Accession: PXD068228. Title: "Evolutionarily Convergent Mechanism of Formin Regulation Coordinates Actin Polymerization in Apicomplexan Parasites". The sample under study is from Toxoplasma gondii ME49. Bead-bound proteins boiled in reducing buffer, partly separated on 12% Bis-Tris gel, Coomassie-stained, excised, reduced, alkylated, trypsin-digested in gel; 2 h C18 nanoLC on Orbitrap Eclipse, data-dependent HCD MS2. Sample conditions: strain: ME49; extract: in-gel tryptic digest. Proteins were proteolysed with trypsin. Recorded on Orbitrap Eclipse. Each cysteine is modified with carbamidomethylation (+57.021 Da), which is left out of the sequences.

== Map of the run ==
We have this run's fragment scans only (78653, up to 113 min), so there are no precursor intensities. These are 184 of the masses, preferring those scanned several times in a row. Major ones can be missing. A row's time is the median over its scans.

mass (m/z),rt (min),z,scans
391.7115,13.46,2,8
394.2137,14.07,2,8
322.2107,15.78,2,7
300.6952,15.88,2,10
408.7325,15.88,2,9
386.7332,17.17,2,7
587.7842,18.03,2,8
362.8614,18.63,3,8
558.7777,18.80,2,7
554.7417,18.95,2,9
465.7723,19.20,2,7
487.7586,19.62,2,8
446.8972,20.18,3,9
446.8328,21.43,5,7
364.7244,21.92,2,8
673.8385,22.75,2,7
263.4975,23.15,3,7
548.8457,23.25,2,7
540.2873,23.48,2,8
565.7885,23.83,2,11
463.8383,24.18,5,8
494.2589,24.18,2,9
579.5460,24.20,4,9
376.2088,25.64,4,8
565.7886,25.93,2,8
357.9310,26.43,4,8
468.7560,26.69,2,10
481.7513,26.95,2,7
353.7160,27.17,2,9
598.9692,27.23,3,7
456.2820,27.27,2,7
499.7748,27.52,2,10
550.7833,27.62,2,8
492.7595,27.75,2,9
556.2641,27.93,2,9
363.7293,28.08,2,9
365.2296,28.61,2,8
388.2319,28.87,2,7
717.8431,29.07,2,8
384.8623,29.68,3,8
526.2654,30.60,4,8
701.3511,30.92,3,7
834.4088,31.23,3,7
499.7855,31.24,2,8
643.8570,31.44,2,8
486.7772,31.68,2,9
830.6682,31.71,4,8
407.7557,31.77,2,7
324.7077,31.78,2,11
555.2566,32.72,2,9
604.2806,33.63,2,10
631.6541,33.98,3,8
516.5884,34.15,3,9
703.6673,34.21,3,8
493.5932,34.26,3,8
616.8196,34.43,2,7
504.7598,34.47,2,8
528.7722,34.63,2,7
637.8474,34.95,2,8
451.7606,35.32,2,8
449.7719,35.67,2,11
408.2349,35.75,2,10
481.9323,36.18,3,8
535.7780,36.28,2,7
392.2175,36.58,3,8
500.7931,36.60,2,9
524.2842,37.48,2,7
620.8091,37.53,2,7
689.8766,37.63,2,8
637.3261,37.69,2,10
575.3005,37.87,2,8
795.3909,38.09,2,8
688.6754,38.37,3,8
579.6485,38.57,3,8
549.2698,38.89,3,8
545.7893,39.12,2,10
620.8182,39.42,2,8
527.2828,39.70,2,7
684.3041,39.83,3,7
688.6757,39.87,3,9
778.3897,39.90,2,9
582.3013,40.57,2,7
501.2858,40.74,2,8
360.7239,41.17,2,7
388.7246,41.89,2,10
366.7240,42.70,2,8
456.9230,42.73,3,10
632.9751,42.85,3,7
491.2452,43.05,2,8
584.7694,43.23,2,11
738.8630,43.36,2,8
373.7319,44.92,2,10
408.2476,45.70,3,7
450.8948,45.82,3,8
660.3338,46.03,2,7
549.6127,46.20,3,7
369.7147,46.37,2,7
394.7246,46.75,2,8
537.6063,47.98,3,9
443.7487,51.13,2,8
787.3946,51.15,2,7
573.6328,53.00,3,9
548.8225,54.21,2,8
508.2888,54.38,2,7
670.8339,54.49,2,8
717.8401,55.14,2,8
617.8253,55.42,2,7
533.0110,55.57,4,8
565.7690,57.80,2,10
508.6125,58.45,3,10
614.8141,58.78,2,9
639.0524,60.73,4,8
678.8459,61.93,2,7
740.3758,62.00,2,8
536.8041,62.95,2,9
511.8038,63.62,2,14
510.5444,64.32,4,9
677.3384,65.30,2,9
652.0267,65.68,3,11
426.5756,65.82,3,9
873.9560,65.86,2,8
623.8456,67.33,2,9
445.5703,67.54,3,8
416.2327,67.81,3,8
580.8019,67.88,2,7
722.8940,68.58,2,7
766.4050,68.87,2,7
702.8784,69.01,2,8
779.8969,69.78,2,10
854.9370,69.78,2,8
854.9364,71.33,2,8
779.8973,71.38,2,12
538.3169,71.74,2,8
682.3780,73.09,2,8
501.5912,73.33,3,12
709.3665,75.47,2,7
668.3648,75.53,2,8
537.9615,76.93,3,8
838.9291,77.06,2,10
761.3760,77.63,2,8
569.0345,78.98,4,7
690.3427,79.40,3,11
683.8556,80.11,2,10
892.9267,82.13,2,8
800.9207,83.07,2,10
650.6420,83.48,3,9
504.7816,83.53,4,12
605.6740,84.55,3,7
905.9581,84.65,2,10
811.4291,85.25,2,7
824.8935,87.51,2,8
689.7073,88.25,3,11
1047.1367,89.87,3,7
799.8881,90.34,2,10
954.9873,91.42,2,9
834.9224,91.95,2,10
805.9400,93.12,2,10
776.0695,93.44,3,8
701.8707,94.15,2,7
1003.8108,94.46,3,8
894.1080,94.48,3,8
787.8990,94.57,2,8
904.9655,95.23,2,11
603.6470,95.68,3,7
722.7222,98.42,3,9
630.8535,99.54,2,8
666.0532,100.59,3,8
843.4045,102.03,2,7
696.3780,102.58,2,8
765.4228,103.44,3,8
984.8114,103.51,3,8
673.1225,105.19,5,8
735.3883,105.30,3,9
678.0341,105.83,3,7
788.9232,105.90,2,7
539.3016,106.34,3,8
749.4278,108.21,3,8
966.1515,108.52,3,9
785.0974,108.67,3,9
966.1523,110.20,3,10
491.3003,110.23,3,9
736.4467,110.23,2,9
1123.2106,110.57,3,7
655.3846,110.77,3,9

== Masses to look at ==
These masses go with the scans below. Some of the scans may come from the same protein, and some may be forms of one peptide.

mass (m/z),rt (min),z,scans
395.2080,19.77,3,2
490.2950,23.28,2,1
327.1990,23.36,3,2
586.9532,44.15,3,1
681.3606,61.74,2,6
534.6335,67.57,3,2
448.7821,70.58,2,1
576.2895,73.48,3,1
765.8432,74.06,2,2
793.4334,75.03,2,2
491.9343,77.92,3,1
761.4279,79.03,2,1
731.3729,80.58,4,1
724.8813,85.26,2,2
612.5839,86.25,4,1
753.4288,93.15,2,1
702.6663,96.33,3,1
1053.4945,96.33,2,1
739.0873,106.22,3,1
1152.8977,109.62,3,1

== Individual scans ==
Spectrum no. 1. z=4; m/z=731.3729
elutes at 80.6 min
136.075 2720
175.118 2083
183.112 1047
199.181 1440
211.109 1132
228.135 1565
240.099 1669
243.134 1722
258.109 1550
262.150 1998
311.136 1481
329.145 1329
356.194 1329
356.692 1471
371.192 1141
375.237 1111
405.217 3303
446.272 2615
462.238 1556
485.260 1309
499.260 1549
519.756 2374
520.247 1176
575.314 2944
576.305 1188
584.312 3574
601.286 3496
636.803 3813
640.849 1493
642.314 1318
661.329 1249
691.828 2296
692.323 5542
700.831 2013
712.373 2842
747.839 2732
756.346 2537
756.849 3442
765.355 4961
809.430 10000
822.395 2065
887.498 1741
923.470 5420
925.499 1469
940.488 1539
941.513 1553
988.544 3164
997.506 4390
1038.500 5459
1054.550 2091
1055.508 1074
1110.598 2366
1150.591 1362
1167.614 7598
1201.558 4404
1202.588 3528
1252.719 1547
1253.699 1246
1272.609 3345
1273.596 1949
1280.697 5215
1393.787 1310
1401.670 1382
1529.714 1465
Labelled peaks: [(175.12, "y1 +R"), (262.15, "y2 +S"), (375.24, "y3 +L"), (446.27, "y4 +A"), (575.31, "y5 +E"), (712.37, "y6 +H"), (356.69, "y6^2"), (809.43, "y7 +P"), (405.22, "y7^2"), (923.47, "y8 +N"), (462.24, "y8^2"), (1038.50, "y9 +D"), (519.76, "y9^2"), (1201.56, "y10 +Y"), (601.29, "y10^2"), (1272.61, "y11 +A"), (636.80, "y11^2"), (700.83, "y12^2 +Q"), (1529.71, "y13 +E"), (765.36, "y13^2"), (228.14, "b2 +LN"), (356.19, "b3 +Q"), (997.51, "b8"), (499.26, "b8^2"), (1110.60, "b9 +L"), (1167.61, "b10 +G"), (584.31, "b10^2"), (1280.70, "b11 +L"), (640.85, "b11^2"), (1393.79, "b12 +I"), (691.83, "y12-18^2"), (692.32, "y12-17^2"), (756.35, "y13-18^2"), (756.85, "y13-17^2"), (211.11, "b2-17"), (1150.59, "b10-17"), (240.10, "internal EQ-18"), (243.13, "internal EL"), (258.11, "internal EQ"), (311.14, "internal EQA-18"), (329.15, "internal EQA"), (371.19, "internal IEQ"), (136.08, "imm(Y)")]
Best match: LNQVQREELGLIEQAYDNPHEALSR - 99%
Protein: Pre-mRNA processing splicing factor PRP8 (PRP8, A0A125YYU2)

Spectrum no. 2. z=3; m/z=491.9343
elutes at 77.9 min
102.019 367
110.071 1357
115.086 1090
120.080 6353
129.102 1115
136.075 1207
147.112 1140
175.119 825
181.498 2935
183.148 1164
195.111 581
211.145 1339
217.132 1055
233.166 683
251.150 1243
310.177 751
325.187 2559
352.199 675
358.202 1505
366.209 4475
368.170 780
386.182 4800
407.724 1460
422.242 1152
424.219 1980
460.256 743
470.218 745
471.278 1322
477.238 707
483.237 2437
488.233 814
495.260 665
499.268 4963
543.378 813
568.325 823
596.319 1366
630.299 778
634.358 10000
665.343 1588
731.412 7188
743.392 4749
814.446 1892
Labelled peaks: [(147.11, "y1 +K"), (310.18, "y2 +Y"), (424.22, "y3 +N"), (634.36, "y5 +PL"), (731.41, "y6 +P"), (366.21, "y6^2"), (386.18, "b3 +FTH"), (499.27, "b4 +I"), (596.32, "b5 +P"), (743.39, "b6 +F"), (129.10, "y1-18"), (368.17, "b3-18"), (568.33, "a5"), (183.15, "internal IP-28"), (195.11, "internal PP"), (211.15, "internal IP"), (251.15, "internal HI"), (325.19, "internal PLN"), (352.20, "internal THI"), (422.24, "internal PPLN"), (110.07, "imm(H)"), (120.08, "imm(F)"), (136.08, "imm(Y)")]
Best match: FTHIPFPPLNYK - 99%
Protein: Pre-mRNA processing splicing factor PRP8 (PRP8, A0A125YYU2)

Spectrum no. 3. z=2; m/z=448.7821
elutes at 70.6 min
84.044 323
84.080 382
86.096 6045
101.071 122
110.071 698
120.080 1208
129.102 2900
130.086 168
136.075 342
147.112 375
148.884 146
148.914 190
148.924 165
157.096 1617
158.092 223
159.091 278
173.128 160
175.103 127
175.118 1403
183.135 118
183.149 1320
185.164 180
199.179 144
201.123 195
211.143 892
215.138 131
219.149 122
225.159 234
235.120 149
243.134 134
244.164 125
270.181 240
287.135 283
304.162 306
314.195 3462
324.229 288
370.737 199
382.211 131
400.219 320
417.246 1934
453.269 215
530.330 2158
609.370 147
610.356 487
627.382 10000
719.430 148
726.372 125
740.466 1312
Labelled peaks: [(175.12, "y1 +R"), (304.16, "y2 +E"), (417.25, "y3 +L"), (530.33, "y4 +L"), (627.38, "y5 +P"), (314.20, "y5^2"), (740.47, "y6 +L"), (370.74, "y6^2"), (157.10, "b2 +GV"), (270.18, "b3 +L"), (158.09, "y1-17"), (287.14, "y2-17"), (400.22, "y3-17"), (609.37, "y5-18"), (610.36, "y5-17"), (129.10, "a2"), (183.15, "internal LP-28"), (211.14, "internal LP"), (215.14, "internal LE-28"), (243.13, "internal LE"), (324.23, "internal LPL"), (453.27, "internal PLLE"), (84.04, "imm(E-18)"), (86.10, "imm(L/I)")]
Best match: GVLPLLER - 99%
Protein: Pre-mRNA processing splicing factor PRP8 (PRP8, A0A125YYU2)

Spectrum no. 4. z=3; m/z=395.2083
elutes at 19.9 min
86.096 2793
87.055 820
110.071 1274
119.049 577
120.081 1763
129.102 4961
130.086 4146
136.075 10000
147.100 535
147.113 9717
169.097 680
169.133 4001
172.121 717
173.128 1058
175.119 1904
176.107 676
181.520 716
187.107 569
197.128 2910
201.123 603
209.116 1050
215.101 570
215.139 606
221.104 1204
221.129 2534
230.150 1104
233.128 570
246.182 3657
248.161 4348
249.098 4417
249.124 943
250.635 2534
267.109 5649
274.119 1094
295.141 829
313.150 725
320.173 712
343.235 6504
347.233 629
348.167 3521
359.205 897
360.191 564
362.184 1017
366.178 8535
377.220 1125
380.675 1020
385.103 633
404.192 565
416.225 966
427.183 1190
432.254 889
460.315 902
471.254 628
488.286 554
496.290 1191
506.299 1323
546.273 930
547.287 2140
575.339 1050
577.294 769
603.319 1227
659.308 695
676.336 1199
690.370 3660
Labelled peaks: [(147.11, "y1 +K"), (246.18, "y2 +V"), (343.24, "y3 +P"), (172.12, "y3^2"), (506.30, "y4 +Y"), (267.11, "b2 +EH"), (366.18, "b3 +V"), (129.10, "y1-18"), (130.09, "y1-17"), (488.29, "y4-18"), (603.32, "y5-17"), (249.10, "b2-18"), (348.17, "b3-18"), (546.27, "b5-18"), (169.13, "internal VP-28"), (197.13, "internal VP"), (295.14, "internal PTN-18"), (313.15, "internal PTN"), (360.19, "internal YPV"), (87.06, "imm(N)"), (110.07, "imm(H)"), (136.08, "imm(Y)")]
Best match: EHVPTNYPVK - 99%
Protein: Pre-mRNA processing splicing factor PRP8 (PRP8, A0A125YYU2)

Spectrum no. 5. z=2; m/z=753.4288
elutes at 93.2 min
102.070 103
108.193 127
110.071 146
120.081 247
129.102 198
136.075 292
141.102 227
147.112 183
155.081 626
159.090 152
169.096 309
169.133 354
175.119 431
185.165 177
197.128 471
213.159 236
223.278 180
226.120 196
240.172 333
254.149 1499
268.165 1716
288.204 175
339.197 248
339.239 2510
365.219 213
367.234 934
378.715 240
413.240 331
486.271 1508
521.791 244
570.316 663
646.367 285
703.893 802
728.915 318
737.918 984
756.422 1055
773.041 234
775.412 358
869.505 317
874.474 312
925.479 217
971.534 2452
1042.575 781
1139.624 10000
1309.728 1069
Labelled peaks: [(175.12, "y1 +R"), (288.20, "y2 +L"), (646.37, "y5 +NMI"), (775.41, "y6 +E"), (874.47, "y7 +V"), (971.53, "y8 +P"), (486.27, "y8^2"), (1042.58, "y9 +A"), (521.79, "y9^2"), (1139.62, "y10 +P"), (570.32, "y10^2"), (1309.73, "y12 +GL"), (703.89, "y13^2 +P"), (197.13, "b2 +VP"), (254.15, "b3 +G"), (367.23, "b4 +L"), (169.13, "a2"), (339.24, "a4"), (141.10, "internal PA-28"), (155.08, "internal PG"), (169.10, "internal PA"), (268.17, "internal PGL"), (365.22, "internal PGLP")]
Best match: VPGLPAPVENMILR - 99%
Protein: Pre-mRNA processing splicing factor PRP8 (PRP8, A0A125YYU2)

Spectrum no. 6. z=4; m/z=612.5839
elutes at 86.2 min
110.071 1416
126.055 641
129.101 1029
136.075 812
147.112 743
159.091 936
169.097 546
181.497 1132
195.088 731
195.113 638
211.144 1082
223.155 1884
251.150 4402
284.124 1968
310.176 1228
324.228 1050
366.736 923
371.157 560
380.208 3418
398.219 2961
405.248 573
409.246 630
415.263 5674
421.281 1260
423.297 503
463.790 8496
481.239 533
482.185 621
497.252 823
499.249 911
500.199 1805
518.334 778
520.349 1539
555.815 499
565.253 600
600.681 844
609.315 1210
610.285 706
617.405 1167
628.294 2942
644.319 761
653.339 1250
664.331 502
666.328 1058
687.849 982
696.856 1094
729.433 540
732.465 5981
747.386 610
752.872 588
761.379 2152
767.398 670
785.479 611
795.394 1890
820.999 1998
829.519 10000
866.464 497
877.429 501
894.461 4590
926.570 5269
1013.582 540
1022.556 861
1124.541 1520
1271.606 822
Labelled peaks: [(147.11, "y1 +K"), (310.18, "y2 +Y"), (409.25, "y3 +V"), (732.47, "y6 +PLL"), (366.74, "y6^2"), (829.52, "y7 +P"), (415.26, "y7^2"), (926.57, "y8 +P"), (463.79, "y8^2"), (251.15, "b2 +HL"), (398.22, "b3 +F"), (609.32, "b5 +PN"), (795.39, "b6 +W"), (894.46, "b7 +V"), (1022.56, "b8 +K"), (653.34, "b11^2 +PAD"), (696.86, "b12^2 +S"), (761.38, "b13^2 +E"), (129.10, "y1-18"), (380.21, "b3-18"), (877.43, "b7-17"), (687.85, "b12-18^2"), (752.87, "b13-17^2"), (223.16, "a2"), (767.40, "a6"), (866.46, "a7"), (169.10, "internal PA"), (195.11, "internal PP"), (211.14, "internal PL"), (284.12, "internal PAD"), (324.23, "internal PLL"), (371.16, "internal PADS"), (405.25, "internal PPPL"), (421.28, "internal PPLL"), (423.30, "internal PLLV"), (497.25, "internal PNWV"), (500.20, "internal PADSE"), (518.33, "internal PPPLL"), (520.35, "internal PPLLV"), (617.41, "internal PPPLLV"), (110.07, "imm(H)"), (136.08, "imm(Y)"), (159.09, "imm(W)")]
Best match: HLFPNWVKPADSEPPPLLVYK - 99%
Protein: Pre-mRNA processing splicing factor PRP8 (PRP8, A0A125YYU2)

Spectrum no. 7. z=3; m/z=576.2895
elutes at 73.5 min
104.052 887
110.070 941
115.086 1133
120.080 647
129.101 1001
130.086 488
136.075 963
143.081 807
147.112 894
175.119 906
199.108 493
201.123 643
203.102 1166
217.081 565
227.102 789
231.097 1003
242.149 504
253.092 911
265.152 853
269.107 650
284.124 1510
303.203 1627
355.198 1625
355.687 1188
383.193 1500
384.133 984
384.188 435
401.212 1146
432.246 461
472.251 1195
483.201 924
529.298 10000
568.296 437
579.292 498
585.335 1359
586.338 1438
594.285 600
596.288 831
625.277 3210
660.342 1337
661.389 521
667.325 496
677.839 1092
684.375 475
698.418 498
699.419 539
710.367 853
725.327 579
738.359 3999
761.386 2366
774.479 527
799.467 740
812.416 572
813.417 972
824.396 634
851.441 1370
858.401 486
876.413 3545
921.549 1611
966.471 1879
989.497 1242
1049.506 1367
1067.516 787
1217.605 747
Labelled peaks: [(147.11, "y1 +K"), (303.20, "y3 +GV"), (432.25, "y4 +E"), (529.30, "y5 +P"), (265.15, "y5^2"), (660.34, "y6 +M"), (761.39, "y7 +T"), (876.41, "y8 +D"), (989.50, "y9 +L"), (1217.61, "y11 +DI"), (677.84, "y12^2 +H"), (143.08, "b2 +AA"), (242.15, "b3 +V"), (625.28, "b6 +MHD"), (738.36, "b7 +I"), (851.44, "b8 +L"), (966.47, "b9 +D"), (1067.52, "b10 +T"), (129.10, "y1-18"), (130.09, "y1-17"), (858.40, "y8-18"), (1049.51, "b10-18"), (115.09, "a2"), (710.37, "a7"), (199.11, "internal PE-28"), (217.08, "internal DT"), (227.10, "internal PE"), (253.09, "internal HD"), (269.11, "internal MH"), (284.12, "internal PEG"), (383.19, "internal PEGV"), (384.13, "internal MHD"), (483.20, "internal VMHD"), (104.05, "imm(M)"), (110.07, "imm(H)")]
Best match: AAVMHDILDTMPEGVK - 99%
Protein: Pre-mRNA processing splicing factor PRP8 (PRP8, A0A125YYU2)

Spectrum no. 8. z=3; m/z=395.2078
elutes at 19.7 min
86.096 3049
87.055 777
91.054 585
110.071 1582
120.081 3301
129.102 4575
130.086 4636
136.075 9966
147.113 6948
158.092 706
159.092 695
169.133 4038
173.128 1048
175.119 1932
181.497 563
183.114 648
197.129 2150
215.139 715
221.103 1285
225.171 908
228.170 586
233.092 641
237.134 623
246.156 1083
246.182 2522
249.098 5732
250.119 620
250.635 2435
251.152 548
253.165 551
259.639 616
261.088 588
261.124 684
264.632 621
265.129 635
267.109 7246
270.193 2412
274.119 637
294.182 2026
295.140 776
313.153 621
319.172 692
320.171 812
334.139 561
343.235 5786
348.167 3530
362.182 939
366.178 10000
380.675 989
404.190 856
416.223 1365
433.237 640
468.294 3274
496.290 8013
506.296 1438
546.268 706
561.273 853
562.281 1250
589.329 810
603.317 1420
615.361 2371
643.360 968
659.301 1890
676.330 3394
The same precursor as scan 4 and at about the same time. Shared peaks include scan 4's b2, b3, y1, y2, y3 and y4.
Labelled peaks: [(147.11, "y1 +K"), (246.18, "y2 +V"), (343.24, "y3 +P"), (506.30, "y4 +Y"), (267.11, "b2 +EH"), (366.18, "b3 +V"), (129.10, "y1-18"), (130.09, "y1-17"), (228.17, "y2-18"), (603.32, "y5-17"), (249.10, "b2-18"), (348.17, "b3-18"), (546.27, "b5-18"), (169.13, "internal VP-28"), (197.13, "internal VP"), (237.13, "internal HV"), (261.12, "internal YP"), (295.14, "internal PTN-18"), (313.15, "internal PTN"), (87.06, "imm(N)"), (110.07, "imm(H)"), (136.08, "imm(Y)")]
Best match: EHVPTNYPVK - 99%
Protein: Pre-mRNA processing splicing factor PRP8 (PRP8, A0A125YYU2)

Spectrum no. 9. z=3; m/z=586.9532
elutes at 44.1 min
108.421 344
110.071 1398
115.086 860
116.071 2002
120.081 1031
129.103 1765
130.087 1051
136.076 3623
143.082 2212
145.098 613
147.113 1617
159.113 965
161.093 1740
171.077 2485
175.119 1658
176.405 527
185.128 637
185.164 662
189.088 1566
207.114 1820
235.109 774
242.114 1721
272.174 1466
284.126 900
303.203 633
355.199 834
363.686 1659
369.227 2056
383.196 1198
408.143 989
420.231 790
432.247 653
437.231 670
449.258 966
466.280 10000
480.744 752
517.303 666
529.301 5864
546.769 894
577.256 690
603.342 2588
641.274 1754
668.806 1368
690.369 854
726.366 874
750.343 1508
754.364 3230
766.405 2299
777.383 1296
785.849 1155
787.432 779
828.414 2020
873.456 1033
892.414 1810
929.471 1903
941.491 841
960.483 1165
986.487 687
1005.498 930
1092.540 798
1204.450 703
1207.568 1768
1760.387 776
Against scan 7, the neutral mass is about 31.99 Da heavier. Recurring here: that scan's b2, y1, y3, y4 and y5.
Labelled peaks: [(147.11, "y1 +K"), (303.20, "y3 +GV"), (432.25, "y4 +E"), (529.30, "y5 +P"), (777.38, "y7 +TM(+15.99)"), (892.41, "y8 +D"), (1005.50, "y9 +L"), (143.08, "b2 +AA"), (641.27, "b6"), (754.36, "b7 +I"), (129.10, "y1-18"), (130.09, "y1-17"), (828.41, "y8-64"), (750.34, "y13-18^2"), (115.09, "a2"), (726.37, "a7"), (284.13, "internal PEG"), (383.20, "internal PEGV"), (110.07, "imm(H)")]
Best match: AAVM(+15.99)HDILDTM(+15.99)PEGVK - 99%
Protein: Pre-mRNA processing splicing factor PRP8 (PRP8, A0A125YYU2)

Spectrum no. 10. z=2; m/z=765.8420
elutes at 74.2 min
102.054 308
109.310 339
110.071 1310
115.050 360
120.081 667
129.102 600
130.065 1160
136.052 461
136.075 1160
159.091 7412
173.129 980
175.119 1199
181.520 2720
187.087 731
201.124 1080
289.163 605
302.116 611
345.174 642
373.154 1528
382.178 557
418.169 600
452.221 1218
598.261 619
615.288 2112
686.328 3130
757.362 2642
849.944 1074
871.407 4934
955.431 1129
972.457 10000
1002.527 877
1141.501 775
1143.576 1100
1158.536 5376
Labelled peaks: [(175.12, "y1 +R"), (289.16, "y2 +N"), (452.22, "y3 +Y"), (615.29, "y4 +Y"), (686.33, "y5 +A"), (757.36, "y6 +A"), (871.41, "y7 +N"), (972.46, "y8 +T"), (1158.54, "y9 +W"), (373.15, "b3 +ADW"), (598.26, "y4-17"), (955.43, "y8-17"), (1141.50, "y9-17"), (302.12, "internal DW"), (136.08, "imm(Y)"), (159.09, "imm(W)")]
Best match: ADWWTNAAYYNR - 99%
Protein: Pre-mRNA processing splicing factor PRP8 (PRP8, A0A125YYU2)

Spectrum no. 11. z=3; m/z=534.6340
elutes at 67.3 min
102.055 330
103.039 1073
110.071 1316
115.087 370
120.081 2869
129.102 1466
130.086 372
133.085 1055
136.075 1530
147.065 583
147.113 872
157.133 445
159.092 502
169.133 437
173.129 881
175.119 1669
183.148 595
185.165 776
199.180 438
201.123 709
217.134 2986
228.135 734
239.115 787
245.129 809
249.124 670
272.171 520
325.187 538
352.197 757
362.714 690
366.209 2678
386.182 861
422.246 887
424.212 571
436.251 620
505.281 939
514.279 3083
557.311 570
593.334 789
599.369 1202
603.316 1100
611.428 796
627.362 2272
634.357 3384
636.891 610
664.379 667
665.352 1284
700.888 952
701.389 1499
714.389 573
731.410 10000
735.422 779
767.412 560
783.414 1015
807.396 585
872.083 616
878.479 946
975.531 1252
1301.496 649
Against scan 2, the neutral mass is about 128.10 Da heavier. The peaks in common include scan 2's y1, y5, y6 and y6^2. Moved by the same mass: that scan's b3 to 514.28 (b4 here), b4 to 627.36 (b5 here).
Labelled peaks: [(147.11, "y1 +K"), (634.36, "y5"), (731.41, "y6 +P"), (366.21, "y6^2"), (878.48, "y7 +F"), (975.53, "y8 +P"), (514.28, "b4"), (627.36, "b5 +I"), (362.71, "b6^2 +P"), (129.10, "y1-18"), (130.09, "y1-17"), (714.39, "y6-17"), (599.37, "a5"), (217.13, "internal PF-28"), (228.14, "internal LN"), (239.12, "internal TH"), (245.13, "internal PF"), (249.12, "internal FT"), (325.19, "internal PLN"), (352.20, "internal THI"), (386.18, "internal FTH"), (110.07, "imm(H)"), (120.08, "imm(F)"), (136.08, "imm(Y)")]
Best match: KFTHIPFPPLNYK - 99%
Protein: Pre-mRNA processing splicing factor PRP8 (PRP8, A0A125YYU2)

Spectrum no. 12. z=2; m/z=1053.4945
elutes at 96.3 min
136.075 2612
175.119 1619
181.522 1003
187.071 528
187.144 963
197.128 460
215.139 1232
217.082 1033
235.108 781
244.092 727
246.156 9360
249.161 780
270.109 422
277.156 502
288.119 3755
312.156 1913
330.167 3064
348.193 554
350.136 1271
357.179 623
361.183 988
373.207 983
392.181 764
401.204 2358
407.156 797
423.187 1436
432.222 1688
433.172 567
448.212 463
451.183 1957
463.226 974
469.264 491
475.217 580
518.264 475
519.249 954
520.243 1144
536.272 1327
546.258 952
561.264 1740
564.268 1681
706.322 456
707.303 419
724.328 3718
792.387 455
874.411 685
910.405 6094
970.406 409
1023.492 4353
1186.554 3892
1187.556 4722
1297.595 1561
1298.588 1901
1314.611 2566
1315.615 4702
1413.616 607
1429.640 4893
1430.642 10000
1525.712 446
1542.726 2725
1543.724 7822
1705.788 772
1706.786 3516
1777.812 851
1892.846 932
Labelled peaks: [(175.12, "y1 +R"), (246.16, "y2 +A"), (361.18, "y3 +D"), (432.22, "y4 +A"), (561.26, "y5 +E"), (724.33, "y6 +Y"), (910.41, "y7 +W"), (1023.49, "y8 +L"), (1186.55, "y9 +Y"), (1314.61, "y10 +Q"), (1429.64, "y11 +D"), (1542.73, "y12 +L"), (1705.79, "y13 +Y"), (215.14, "b2 +IT"), (330.17, "b3 +D"), (401.20, "b4 +A"), (564.27, "b5 +Y"), (706.32, "y6-18"), (707.30, "y6-17"), (1297.60, "y10-17"), (1525.71, "y12-17"), (197.13, "b2-18"), (312.16, "b3-18"), (546.26, "b5-18"), (187.14, "a2"), (373.21, "a4"), (536.27, "a5"), (187.07, "internal DA"), (217.08, "internal TD"), (235.11, "internal AY"), (244.09, "internal DQ"), (249.16, "internal YL-28"), (270.11, "internal TDA-18"), (277.16, "internal YL"), (288.12, "internal TDA"), (348.19, "internal AYL"), (350.14, "internal DAY"), (357.18, "internal LDQ"), (392.18, "internal YLD"), (407.16, "internal DQY"), (451.18, "internal TDAY"), (520.24, "internal YLDQ"), (136.08, "imm(Y)"), (1187.56, "y9 M+1"), (1298.59, "y10-17 M+1")]
Best match: ITDAYLDQYLWYEADAR - 99%
Protein: Pre-mRNA processing splicing factor PRP8 (PRP8, A0A125YYU2)

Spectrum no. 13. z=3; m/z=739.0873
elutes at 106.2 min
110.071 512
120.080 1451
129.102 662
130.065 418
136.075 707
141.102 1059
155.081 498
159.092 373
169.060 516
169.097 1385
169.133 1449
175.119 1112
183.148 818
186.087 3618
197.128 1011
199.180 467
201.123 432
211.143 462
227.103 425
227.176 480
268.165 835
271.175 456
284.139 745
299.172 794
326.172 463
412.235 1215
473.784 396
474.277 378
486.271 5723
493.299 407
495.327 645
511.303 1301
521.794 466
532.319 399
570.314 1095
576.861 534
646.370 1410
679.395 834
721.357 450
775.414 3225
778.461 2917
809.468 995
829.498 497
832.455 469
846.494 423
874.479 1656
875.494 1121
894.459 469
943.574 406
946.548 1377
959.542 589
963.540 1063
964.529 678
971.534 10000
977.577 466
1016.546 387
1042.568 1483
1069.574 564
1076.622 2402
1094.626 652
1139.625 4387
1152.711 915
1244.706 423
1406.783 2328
Relative to scan 5, the neutral mass is about 709.40 Da heavier. The peaks in common include scan 5's y6, y7, y8, y8^2, y9, y9^2, y10 and y10^2. Moved by the same mass: that scan's b3 to 963.54 (b9 here), b4 to 1076.62 (b10 here).
Labelled peaks: [(175.12, "y1 +R"), (646.37, "y5"), (775.41, "y6 +E"), (874.48, "y7 +V"), (971.53, "y8 +P"), (486.27, "y8^2"), (1042.57, "y9 +A"), (521.79, "y9^2"), (1139.63, "y10 +P"), (570.31, "y10^2"), (1406.78, "y13 +PGL"), (186.09, "b2 +AN"), (299.17, "b3 +I"), (809.47, "b7"), (963.54, "b9 +PG"), (1076.62, "b10 +L"), (1244.71, "b12 +PA"), (964.53, "b18^2"), (169.06, "b2-17"), (271.18, "a3"), (141.10, "internal PA-28"), (155.08, "internal PG"), (169.10, "internal PA"), (169.13, "internal VP-28"), (183.15, "internal IP-28"), (197.13, "internal VP"), (199.18, "internal IL-28"), (211.14, "internal IP"), (227.18, "internal IL"), (268.17, "internal PGL"), (284.14, "internal PW"), (326.17, "internal PVE"), (412.24, "internal PWK"), (511.30, "internal PWKV"), (159.09, "imm(W)")]
Best match: ANIPWKVPGLPAPVENMILR - 99%
Protein: Pre-mRNA processing splicing factor PRP8 (PRP8, A0A125YYU2)

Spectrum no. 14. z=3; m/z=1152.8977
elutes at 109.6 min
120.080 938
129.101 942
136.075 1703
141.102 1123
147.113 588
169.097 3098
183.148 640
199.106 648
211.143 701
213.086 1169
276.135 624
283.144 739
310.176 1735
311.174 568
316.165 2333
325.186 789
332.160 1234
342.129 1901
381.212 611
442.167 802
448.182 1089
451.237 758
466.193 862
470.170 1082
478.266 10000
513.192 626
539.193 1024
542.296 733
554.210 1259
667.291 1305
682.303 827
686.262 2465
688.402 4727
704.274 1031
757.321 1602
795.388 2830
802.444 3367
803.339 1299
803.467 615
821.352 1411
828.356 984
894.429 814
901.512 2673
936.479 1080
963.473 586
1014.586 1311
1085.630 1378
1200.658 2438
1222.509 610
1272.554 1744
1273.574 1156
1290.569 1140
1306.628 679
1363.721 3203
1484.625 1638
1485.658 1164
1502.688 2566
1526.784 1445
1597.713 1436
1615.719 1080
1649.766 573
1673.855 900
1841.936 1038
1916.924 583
Labelled peaks: [(147.11, "y1 +K"), (310.18, "y2 +Y"), (381.21, "y3 +A"), (478.27, "y4 +P"), (688.40, "y6 +PL"), (802.44, "y7 +N"), (901.51, "y8 +V"), (1014.59, "y9 +I"), (1085.63, "y10 +A"), (1200.66, "y11 +D"), (1363.72, "y12 +Y"), (1526.78, "y13 +Y"), (1673.86, "y14 +F"), (1841.94, "y16 +PA"), (821.35, "b7"), (1290.57, "b11"), (1615.72, "b14 +PDL"), (129.10, "y1-18"), (470.17, "b4-18"), (704.27, "b6-18"), (803.34, "b7-18"), (1272.55, "b11-18"), (1484.63, "b13-18"), (1597.71, "b14-18"), (199.11, "a2"), (141.10, "internal PA-28"), (169.10, "internal PA"), (183.15, "internal LP-28"), (211.14, "internal LP"), (213.09, "internal DP"), (316.17, "internal PAF"), (325.19, "internal NPL"), (332.16, "internal PAY"), (342.13, "internal PED"), (542.30, "internal PLPAY"), (554.21, "internal PEDPD"), (667.29, "internal PEDPDL"), (757.32, "internal PAFYYD"), (120.08, "imm(F)"), (136.08, "imm(Y)")]
Best match: EPTCSFVKPEDPDLPAFYYDAIVNPLPAYK - 99%
Protein: Pre-mRNA processing splicing factor PRP8 (PRP8, A0A125YYU2)

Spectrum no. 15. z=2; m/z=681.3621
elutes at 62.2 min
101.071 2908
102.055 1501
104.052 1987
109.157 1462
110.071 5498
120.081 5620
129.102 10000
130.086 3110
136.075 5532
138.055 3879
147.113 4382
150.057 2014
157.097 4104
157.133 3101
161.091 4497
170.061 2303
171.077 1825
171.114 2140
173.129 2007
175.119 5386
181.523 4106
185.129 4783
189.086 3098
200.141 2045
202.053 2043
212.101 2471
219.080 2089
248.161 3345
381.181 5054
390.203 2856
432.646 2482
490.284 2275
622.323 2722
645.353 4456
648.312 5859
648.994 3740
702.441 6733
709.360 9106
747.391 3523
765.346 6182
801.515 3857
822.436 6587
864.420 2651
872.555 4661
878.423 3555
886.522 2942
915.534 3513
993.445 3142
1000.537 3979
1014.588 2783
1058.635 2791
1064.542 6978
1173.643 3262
Labelled peaks: [(147.11, "y1 +K"), (248.16, "y2 +T"), (490.28, "y4 +LE"), (702.44, "y6 +VL"), (801.52, "y7 +V"), (872.56, "y8 +A"), (1173.64, "y11 +DGE"), (189.09, "b2 +TS"), (129.10, "y1-18"), (130.09, "y1-17"), (622.32, "y12-17^2"), (171.08, "b2-18"), (161.09, "a2"), (102.06, "imm(E)")]
Best match: TSDGEAVVLLETK - 99%
Protein: Pre-mRNA processing splicing factor PRP8 (PRP8, A0A125YYU2)

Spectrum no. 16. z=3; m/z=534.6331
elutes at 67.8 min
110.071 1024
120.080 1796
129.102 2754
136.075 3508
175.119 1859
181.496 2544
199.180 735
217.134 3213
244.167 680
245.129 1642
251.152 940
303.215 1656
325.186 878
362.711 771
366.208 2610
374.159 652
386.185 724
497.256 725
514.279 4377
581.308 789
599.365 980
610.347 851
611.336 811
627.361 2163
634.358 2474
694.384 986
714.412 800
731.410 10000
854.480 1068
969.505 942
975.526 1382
Same precursor as scan 11. The peaks in common include scan 11's b4, b5, b6^2, y5, y6, y6^2 and y8.
Labelled peaks: [(634.36, "y5"), (731.41, "y6 +P"), (366.21, "y6^2"), (975.53, "y8 +PF"), (514.28, "b4"), (627.36, "b5 +I"), (362.71, "b6^2 +P"), (129.10, "y1-18"), (497.26, "b4-17"), (599.37, "a5"), (217.13, "internal PF-28"), (245.13, "internal PF"), (251.15, "internal HI"), (325.19, "internal PLN"), (386.19, "internal FTH"), (110.07, "imm(H)"), (120.08, "imm(F)"), (136.08, "imm(Y)")]
Best match: KFTHIPFPPLNYK - 90%
Protein: Pre-mRNA processing splicing factor PRP8 (PRP8, A0A125YYU2)

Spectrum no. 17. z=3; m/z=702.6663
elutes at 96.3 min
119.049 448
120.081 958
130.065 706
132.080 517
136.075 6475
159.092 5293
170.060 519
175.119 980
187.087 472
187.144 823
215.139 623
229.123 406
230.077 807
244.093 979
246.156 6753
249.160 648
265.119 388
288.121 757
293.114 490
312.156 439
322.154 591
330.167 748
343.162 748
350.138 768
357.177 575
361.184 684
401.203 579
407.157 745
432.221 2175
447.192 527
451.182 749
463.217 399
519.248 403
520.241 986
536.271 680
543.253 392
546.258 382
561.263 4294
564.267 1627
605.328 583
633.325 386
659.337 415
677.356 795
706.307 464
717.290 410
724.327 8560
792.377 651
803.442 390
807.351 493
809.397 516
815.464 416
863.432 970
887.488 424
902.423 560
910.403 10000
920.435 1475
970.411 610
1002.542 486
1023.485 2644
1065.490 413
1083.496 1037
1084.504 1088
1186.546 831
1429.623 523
Same neutral mass as scan 12, at another charge and at about the same time. Shared peaks include that scan's y2, y3, y4, y5, y6, y7, y8 and y9.
Labelled peaks: [(175.12, "y1 +R"), (246.16, "y2 +A"), (361.18, "y3 +D"), (432.22, "y4 +A"), (561.26, "y5 +E"), (724.33, "y6 +Y"), (910.40, "y7 +W"), (1023.49, "y8 +L"), (1186.55, "y9 +Y"), (215.14, "b2 +IT"), (330.17, "b3 +D"), (401.20, "b4 +A"), (564.27, "b5 +Y"), (677.36, "b6 +L"), (792.38, "b7 +D"), (920.44, "b8 +Q"), (1083.50, "b9 +Y"), (543.25, "y5-18"), (447.19, "y7-17^2"), (312.16, "b3-18"), (546.26, "b5-18"), (659.34, "b6-18"), (902.42, "b8-18"), (1065.49, "b9-18"), (187.14, "a2"), (536.27, "a5"), (244.09, "internal DQ"), (265.12, "internal YE-28"), (288.12, "internal TDA"), (293.11, "internal YE"), (357.18, "internal LDQ"), (407.16, "internal DQY"), (451.18, "internal TDAY"), (463.22, "internal DAYL"), (520.24, "internal YLDQ"), (136.08, "imm(Y)"), (159.09, "imm(W)"), (1084.50, "b9 M+1")]
Best match: ITDAYLDQYLWYEADAR - 99%
Protein: Pre-mRNA processing splicing factor PRP8 (PRP8, A0A125YYU2)

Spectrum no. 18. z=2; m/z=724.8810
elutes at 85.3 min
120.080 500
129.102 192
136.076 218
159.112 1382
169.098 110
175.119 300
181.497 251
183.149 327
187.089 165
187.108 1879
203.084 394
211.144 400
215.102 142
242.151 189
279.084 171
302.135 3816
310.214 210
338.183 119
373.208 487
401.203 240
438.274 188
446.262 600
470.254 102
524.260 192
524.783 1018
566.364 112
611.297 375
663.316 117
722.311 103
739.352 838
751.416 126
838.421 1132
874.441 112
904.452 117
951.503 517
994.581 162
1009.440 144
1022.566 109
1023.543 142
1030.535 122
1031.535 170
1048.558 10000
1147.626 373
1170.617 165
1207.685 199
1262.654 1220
Labelled peaks: [(175.12, "y1 +R"), (338.18, "y2 +Y"), (524.26, "y3 +W"), (611.30, "y4 +S"), (739.35, "y5 +Q"), (838.42, "y6 +V"), (951.50, "y7 +L"), (1048.56, "y8 +P"), (524.78, "y8^2"), (1147.63, "y9 +V"), (1262.65, "y10 +D"), (187.11, "b2 +SV"), (302.14, "b3 +D"), (401.20, "b4 +V"), (1031.54, "y8-17"), (169.10, "b2-18"), (159.11, "a2"), (373.21, "a4"), (183.15, "internal PL-28"), (211.14, "internal PL"), (215.10, "internal VD"), (310.21, "internal VPL"), (438.27, "internal PLVQ"), (136.08, "imm(Y)")]
Best match: SVDVPLVQSWYR - 99%
Protein: Pre-mRNA processing splicing factor PRP8 (PRP8, A0A125YYU2)

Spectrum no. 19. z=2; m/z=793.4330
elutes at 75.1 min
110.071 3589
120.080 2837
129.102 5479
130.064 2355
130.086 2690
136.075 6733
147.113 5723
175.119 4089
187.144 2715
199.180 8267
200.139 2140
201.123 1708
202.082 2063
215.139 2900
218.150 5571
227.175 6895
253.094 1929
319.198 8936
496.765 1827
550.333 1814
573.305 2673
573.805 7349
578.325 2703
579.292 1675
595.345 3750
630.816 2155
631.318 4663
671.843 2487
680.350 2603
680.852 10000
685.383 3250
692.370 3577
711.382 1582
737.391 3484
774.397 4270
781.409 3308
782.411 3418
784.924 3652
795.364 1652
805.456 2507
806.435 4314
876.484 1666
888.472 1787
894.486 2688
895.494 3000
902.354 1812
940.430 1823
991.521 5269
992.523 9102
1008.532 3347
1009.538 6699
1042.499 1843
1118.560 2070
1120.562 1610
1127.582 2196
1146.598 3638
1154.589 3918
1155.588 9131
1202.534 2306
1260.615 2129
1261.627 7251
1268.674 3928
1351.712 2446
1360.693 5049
Labelled peaks: [(147.11, "y1 +K"), (218.15, "y2 +A"), (319.20, "y3 +T"), (595.35, "y5 +YI"), (781.41, "y7 +AD"), (894.49, "y8 +I"), (1008.53, "y9 +N"), (573.31, "y10^2 +H"), (1260.62, "y11 +D"), (630.82, "y11^2"), (680.35, "y12^2 +V"), (227.18, "b2 +LI"), (578.33, "b5 +VDH"), (692.37, "b6 +N"), (805.46, "b7 +I"), (876.48, "b8 +A"), (991.52, "b9 +D"), (1154.59, "b10 +Y"), (129.10, "y1-18"), (130.09, "y1-17"), (200.14, "y2-18"), (201.12, "y2-17"), (1127.58, "y10-18"), (671.84, "y12-17^2"), (711.38, "b13-18^2"), (199.18, "a2"), (550.33, "a5"), (784.92, "parent-17^2"), (187.14, "internal IT-28"), (215.14, "internal IT"), (253.09, "internal DH"), (110.07, "imm(H)"), (136.08, "imm(Y)"), (895.49, "y8 M+1")]
Best match: LIVDHNIADYITAK - 99%
Protein: Pre-mRNA processing splicing factor PRP8 (PRP8, A0A125YYU2)

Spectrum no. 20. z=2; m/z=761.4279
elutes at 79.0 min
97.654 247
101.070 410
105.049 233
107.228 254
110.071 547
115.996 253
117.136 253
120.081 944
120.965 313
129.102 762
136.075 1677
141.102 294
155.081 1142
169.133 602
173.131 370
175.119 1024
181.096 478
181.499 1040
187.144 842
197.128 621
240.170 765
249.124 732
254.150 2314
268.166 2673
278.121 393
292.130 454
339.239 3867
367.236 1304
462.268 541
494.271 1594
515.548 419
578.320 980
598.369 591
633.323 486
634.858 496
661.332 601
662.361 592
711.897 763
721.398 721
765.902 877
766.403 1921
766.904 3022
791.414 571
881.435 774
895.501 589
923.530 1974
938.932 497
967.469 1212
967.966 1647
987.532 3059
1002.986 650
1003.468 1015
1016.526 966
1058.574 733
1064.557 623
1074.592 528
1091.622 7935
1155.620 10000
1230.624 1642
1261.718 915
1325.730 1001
Relative to scan 5, the neutral mass is about 16.00 Da heavier. Shared peaks include scan 5's b2, b3, b4 and y1. Moved by the same mass, divided by the ion's charge: that scan's y5 to 662.36, y6 to 791.41, y8 to 987.53, y8^2 to 494.27, y9 to 1058.57.
Labelled peaks: [(175.12, "y1 +R"), (662.36, "y5"), (791.41, "y6 +E"), (987.53, "y8 +PV"), (494.27, "y8^2"), (1058.57, "y9 +A"), (1155.62, "y10 +P"), (578.32, "y10^2"), (634.86, "y11^2 +L"), (1325.73, "y12 +G"), (711.90, "y13^2 +P"), (197.13, "b2 +VP"), (254.15, "b3 +G"), (367.24, "b4 +L"), (598.37, "y5-64"), (923.53, "y8-64"), (462.27, "y8-64^2"), (1091.62, "y10-64"), (169.13, "a2"), (339.24, "a4"), (268.17, "internal PGL")]
Best match: VPGLPAPVENM(+15.99)ILR - 99%
Protein: Pre-mRNA processing splicing factor PRP8 (PRP8, A0A125YYU2)

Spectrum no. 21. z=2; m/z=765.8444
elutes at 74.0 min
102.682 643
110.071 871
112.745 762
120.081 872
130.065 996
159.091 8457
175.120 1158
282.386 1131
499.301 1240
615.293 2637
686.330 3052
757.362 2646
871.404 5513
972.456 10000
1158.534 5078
Same precursor as scan 10 and at about the same time. Recurring here: scan 10's y1, y4, y5, y6, y7, y8 and y9.
Labelled peaks: [(175.12, "y1 +R"), (615.29, "y4 +YYN"), (686.33, "y5 +A"), (757.36, "y6 +A"), (871.40, "y7 +N"), (972.46, "y8 +T"), (1158.53, "y9 +W"), (159.09, "imm(W)")]
Best match: ADWWTNAAYYNR - 99%
Protein: Pre-mRNA processing splicing factor PRP8 (PRP8, A0A125YYU2)

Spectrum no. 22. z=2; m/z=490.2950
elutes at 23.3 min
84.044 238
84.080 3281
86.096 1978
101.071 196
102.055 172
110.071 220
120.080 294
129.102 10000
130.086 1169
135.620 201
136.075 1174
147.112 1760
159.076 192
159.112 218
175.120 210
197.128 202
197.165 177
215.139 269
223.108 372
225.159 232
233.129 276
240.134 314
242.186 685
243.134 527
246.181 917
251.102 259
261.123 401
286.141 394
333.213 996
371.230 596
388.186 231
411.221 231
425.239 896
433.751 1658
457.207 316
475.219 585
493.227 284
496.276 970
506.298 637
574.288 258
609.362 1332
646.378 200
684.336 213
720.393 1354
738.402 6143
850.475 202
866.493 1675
Labelled peaks: [(147.11, "y1 +K"), (246.18, "y2 +V"), (333.21, "y3 +S"), (496.28, "y4 +Y"), (609.36, "y5 +L"), (738.40, "y6 +E"), (866.49, "y7 +K"), (433.75, "y7^2"), (242.19, "b2 +LK"), (371.23, "b3 +E"), (129.10, "y1-18"), (130.09, "y1-17"), (720.39, "y6-18"), (425.24, "y7-17^2"), (225.16, "b2-17"), (215.14, "internal EL-28"), (223.11, "internal YS-28"), (243.13, "internal EL"), (251.10, "internal YS"), (493.23, "internal ELYS"), (84.04, "imm(E-18)"), (84.08, "imm(K-17)"), (86.10, "imm(L/I)"), (102.06, "imm(E)"), (136.08, "imm(Y)")]
Best match: LKELYSVK - 99%
Protein: Pre-mRNA processing splicing factor PRP8 (PRP8, A0A125YYU2)

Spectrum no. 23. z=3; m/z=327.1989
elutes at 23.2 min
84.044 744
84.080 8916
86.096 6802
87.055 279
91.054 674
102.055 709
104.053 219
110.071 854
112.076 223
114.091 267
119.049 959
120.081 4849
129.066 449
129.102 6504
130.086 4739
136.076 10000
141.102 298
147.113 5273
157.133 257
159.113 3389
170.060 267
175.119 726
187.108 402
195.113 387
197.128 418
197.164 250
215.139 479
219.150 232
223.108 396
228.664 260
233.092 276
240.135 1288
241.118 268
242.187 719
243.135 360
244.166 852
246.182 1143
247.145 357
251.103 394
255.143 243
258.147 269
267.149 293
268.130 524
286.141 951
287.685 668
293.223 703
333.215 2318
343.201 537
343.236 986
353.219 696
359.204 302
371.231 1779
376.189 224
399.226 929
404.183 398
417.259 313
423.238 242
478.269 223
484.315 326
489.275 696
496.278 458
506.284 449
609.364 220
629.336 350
Same neutral mass as scan 22, in a different charge state and at about the same time. The peaks in common include scan 22's b2, b3, y1, y2, y3, y4 and y5.
Labelled peaks: [(147.11, "y1 +K"), (246.18, "y2 +V"), (333.22, "y3 +S"), (496.28, "y4 +Y"), (609.36, "y5 +L"), (242.19, "b2 +LK"), (371.23, "b3 +E"), (484.32, "b4 +L"), (129.10, "y1-18"), (130.09, "y1-17"), (478.27, "y4-18"), (353.22, "b3-18"), (343.24, "a3"), (159.11, "internal SV-28"), (187.11, "internal SV"), (215.14, "internal EL-28"), (223.11, "internal YS-28"), (233.09, "internal YS-18"), (240.14, "internal KE-18"), (243.14, "internal EL"), (251.10, "internal YS"), (258.15, "internal KE"), (84.04, "imm(E-18)"), (84.08, "imm(K-17)"), (86.10, "imm(L/I)"), (102.06, "imm(E)"), (136.08, "imm(Y)")]
Best match: LKELYSVK - 99%
Protein: Pre-mRNA processing splicing factor PRP8 (PRP8, A0A125YYU2)

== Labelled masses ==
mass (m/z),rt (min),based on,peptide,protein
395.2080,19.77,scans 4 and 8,EHVPTNYPVK,PRP8
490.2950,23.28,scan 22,LKELYSVK,PRP8
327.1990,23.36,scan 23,LKELYSVK,PRP8
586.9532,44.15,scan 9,AAVM(+15.99)HDILDTM(+15.99)PEGVK,PRP8
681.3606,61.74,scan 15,TSDGEAVVLLETK,PRP8
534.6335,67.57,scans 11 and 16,KFTHIPFPPLNYK,PRP8
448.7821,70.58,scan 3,GVLPLLER,PRP8
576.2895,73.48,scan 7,AAVMHDILDTMPEGVK,PRP8
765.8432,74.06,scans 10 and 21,ADWWTNAAYYNR,PRP8
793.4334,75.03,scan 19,LIVDHNIADYITAK,PRP8
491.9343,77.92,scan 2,FTHIPFPPLNYK,PRP8
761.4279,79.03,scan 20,VPGLPAPVENM(+15.99)ILR,PRP8
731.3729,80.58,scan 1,LNQVQREELGLIEQAYDNPHEALSR,PRP8
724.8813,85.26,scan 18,SVDVPLVQSWYR,PRP8
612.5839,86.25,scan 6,HLFPNWVKPADSEPPPLLVYK,PRP8
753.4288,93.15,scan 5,VPGLPAPVENMILR,PRP8
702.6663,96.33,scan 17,ITDAYLDQYLWYEADAR,PRP8
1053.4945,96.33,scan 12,ITDAYLDQYLWYEADAR,PRP8
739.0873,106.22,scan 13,ANIPWKVPGLPAPVENMILR,PRP8
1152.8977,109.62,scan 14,EPTCSFVKPEDPDLPAFYYDAIVNPLPAYK,PRP8

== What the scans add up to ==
- Scans 1, 2, 3, 4, 5, 6, 7, 8, 9, 10, 11, 12, 13, 14, 15, 16, 17, 18, 19, 20, 21, 22 and 23: 16 peptides of Pre-mRNA processing splicing factor PRP8 (PRP8, A0A125YYU2). These scans cover residues 534-563, 623-644, 845-852, 889-904, 924-943, 949-960, 1023-1035, 1048-1055, 1058-1082, 1119-1156, 1170-1182 and 1201-1214 of its 2538 residues.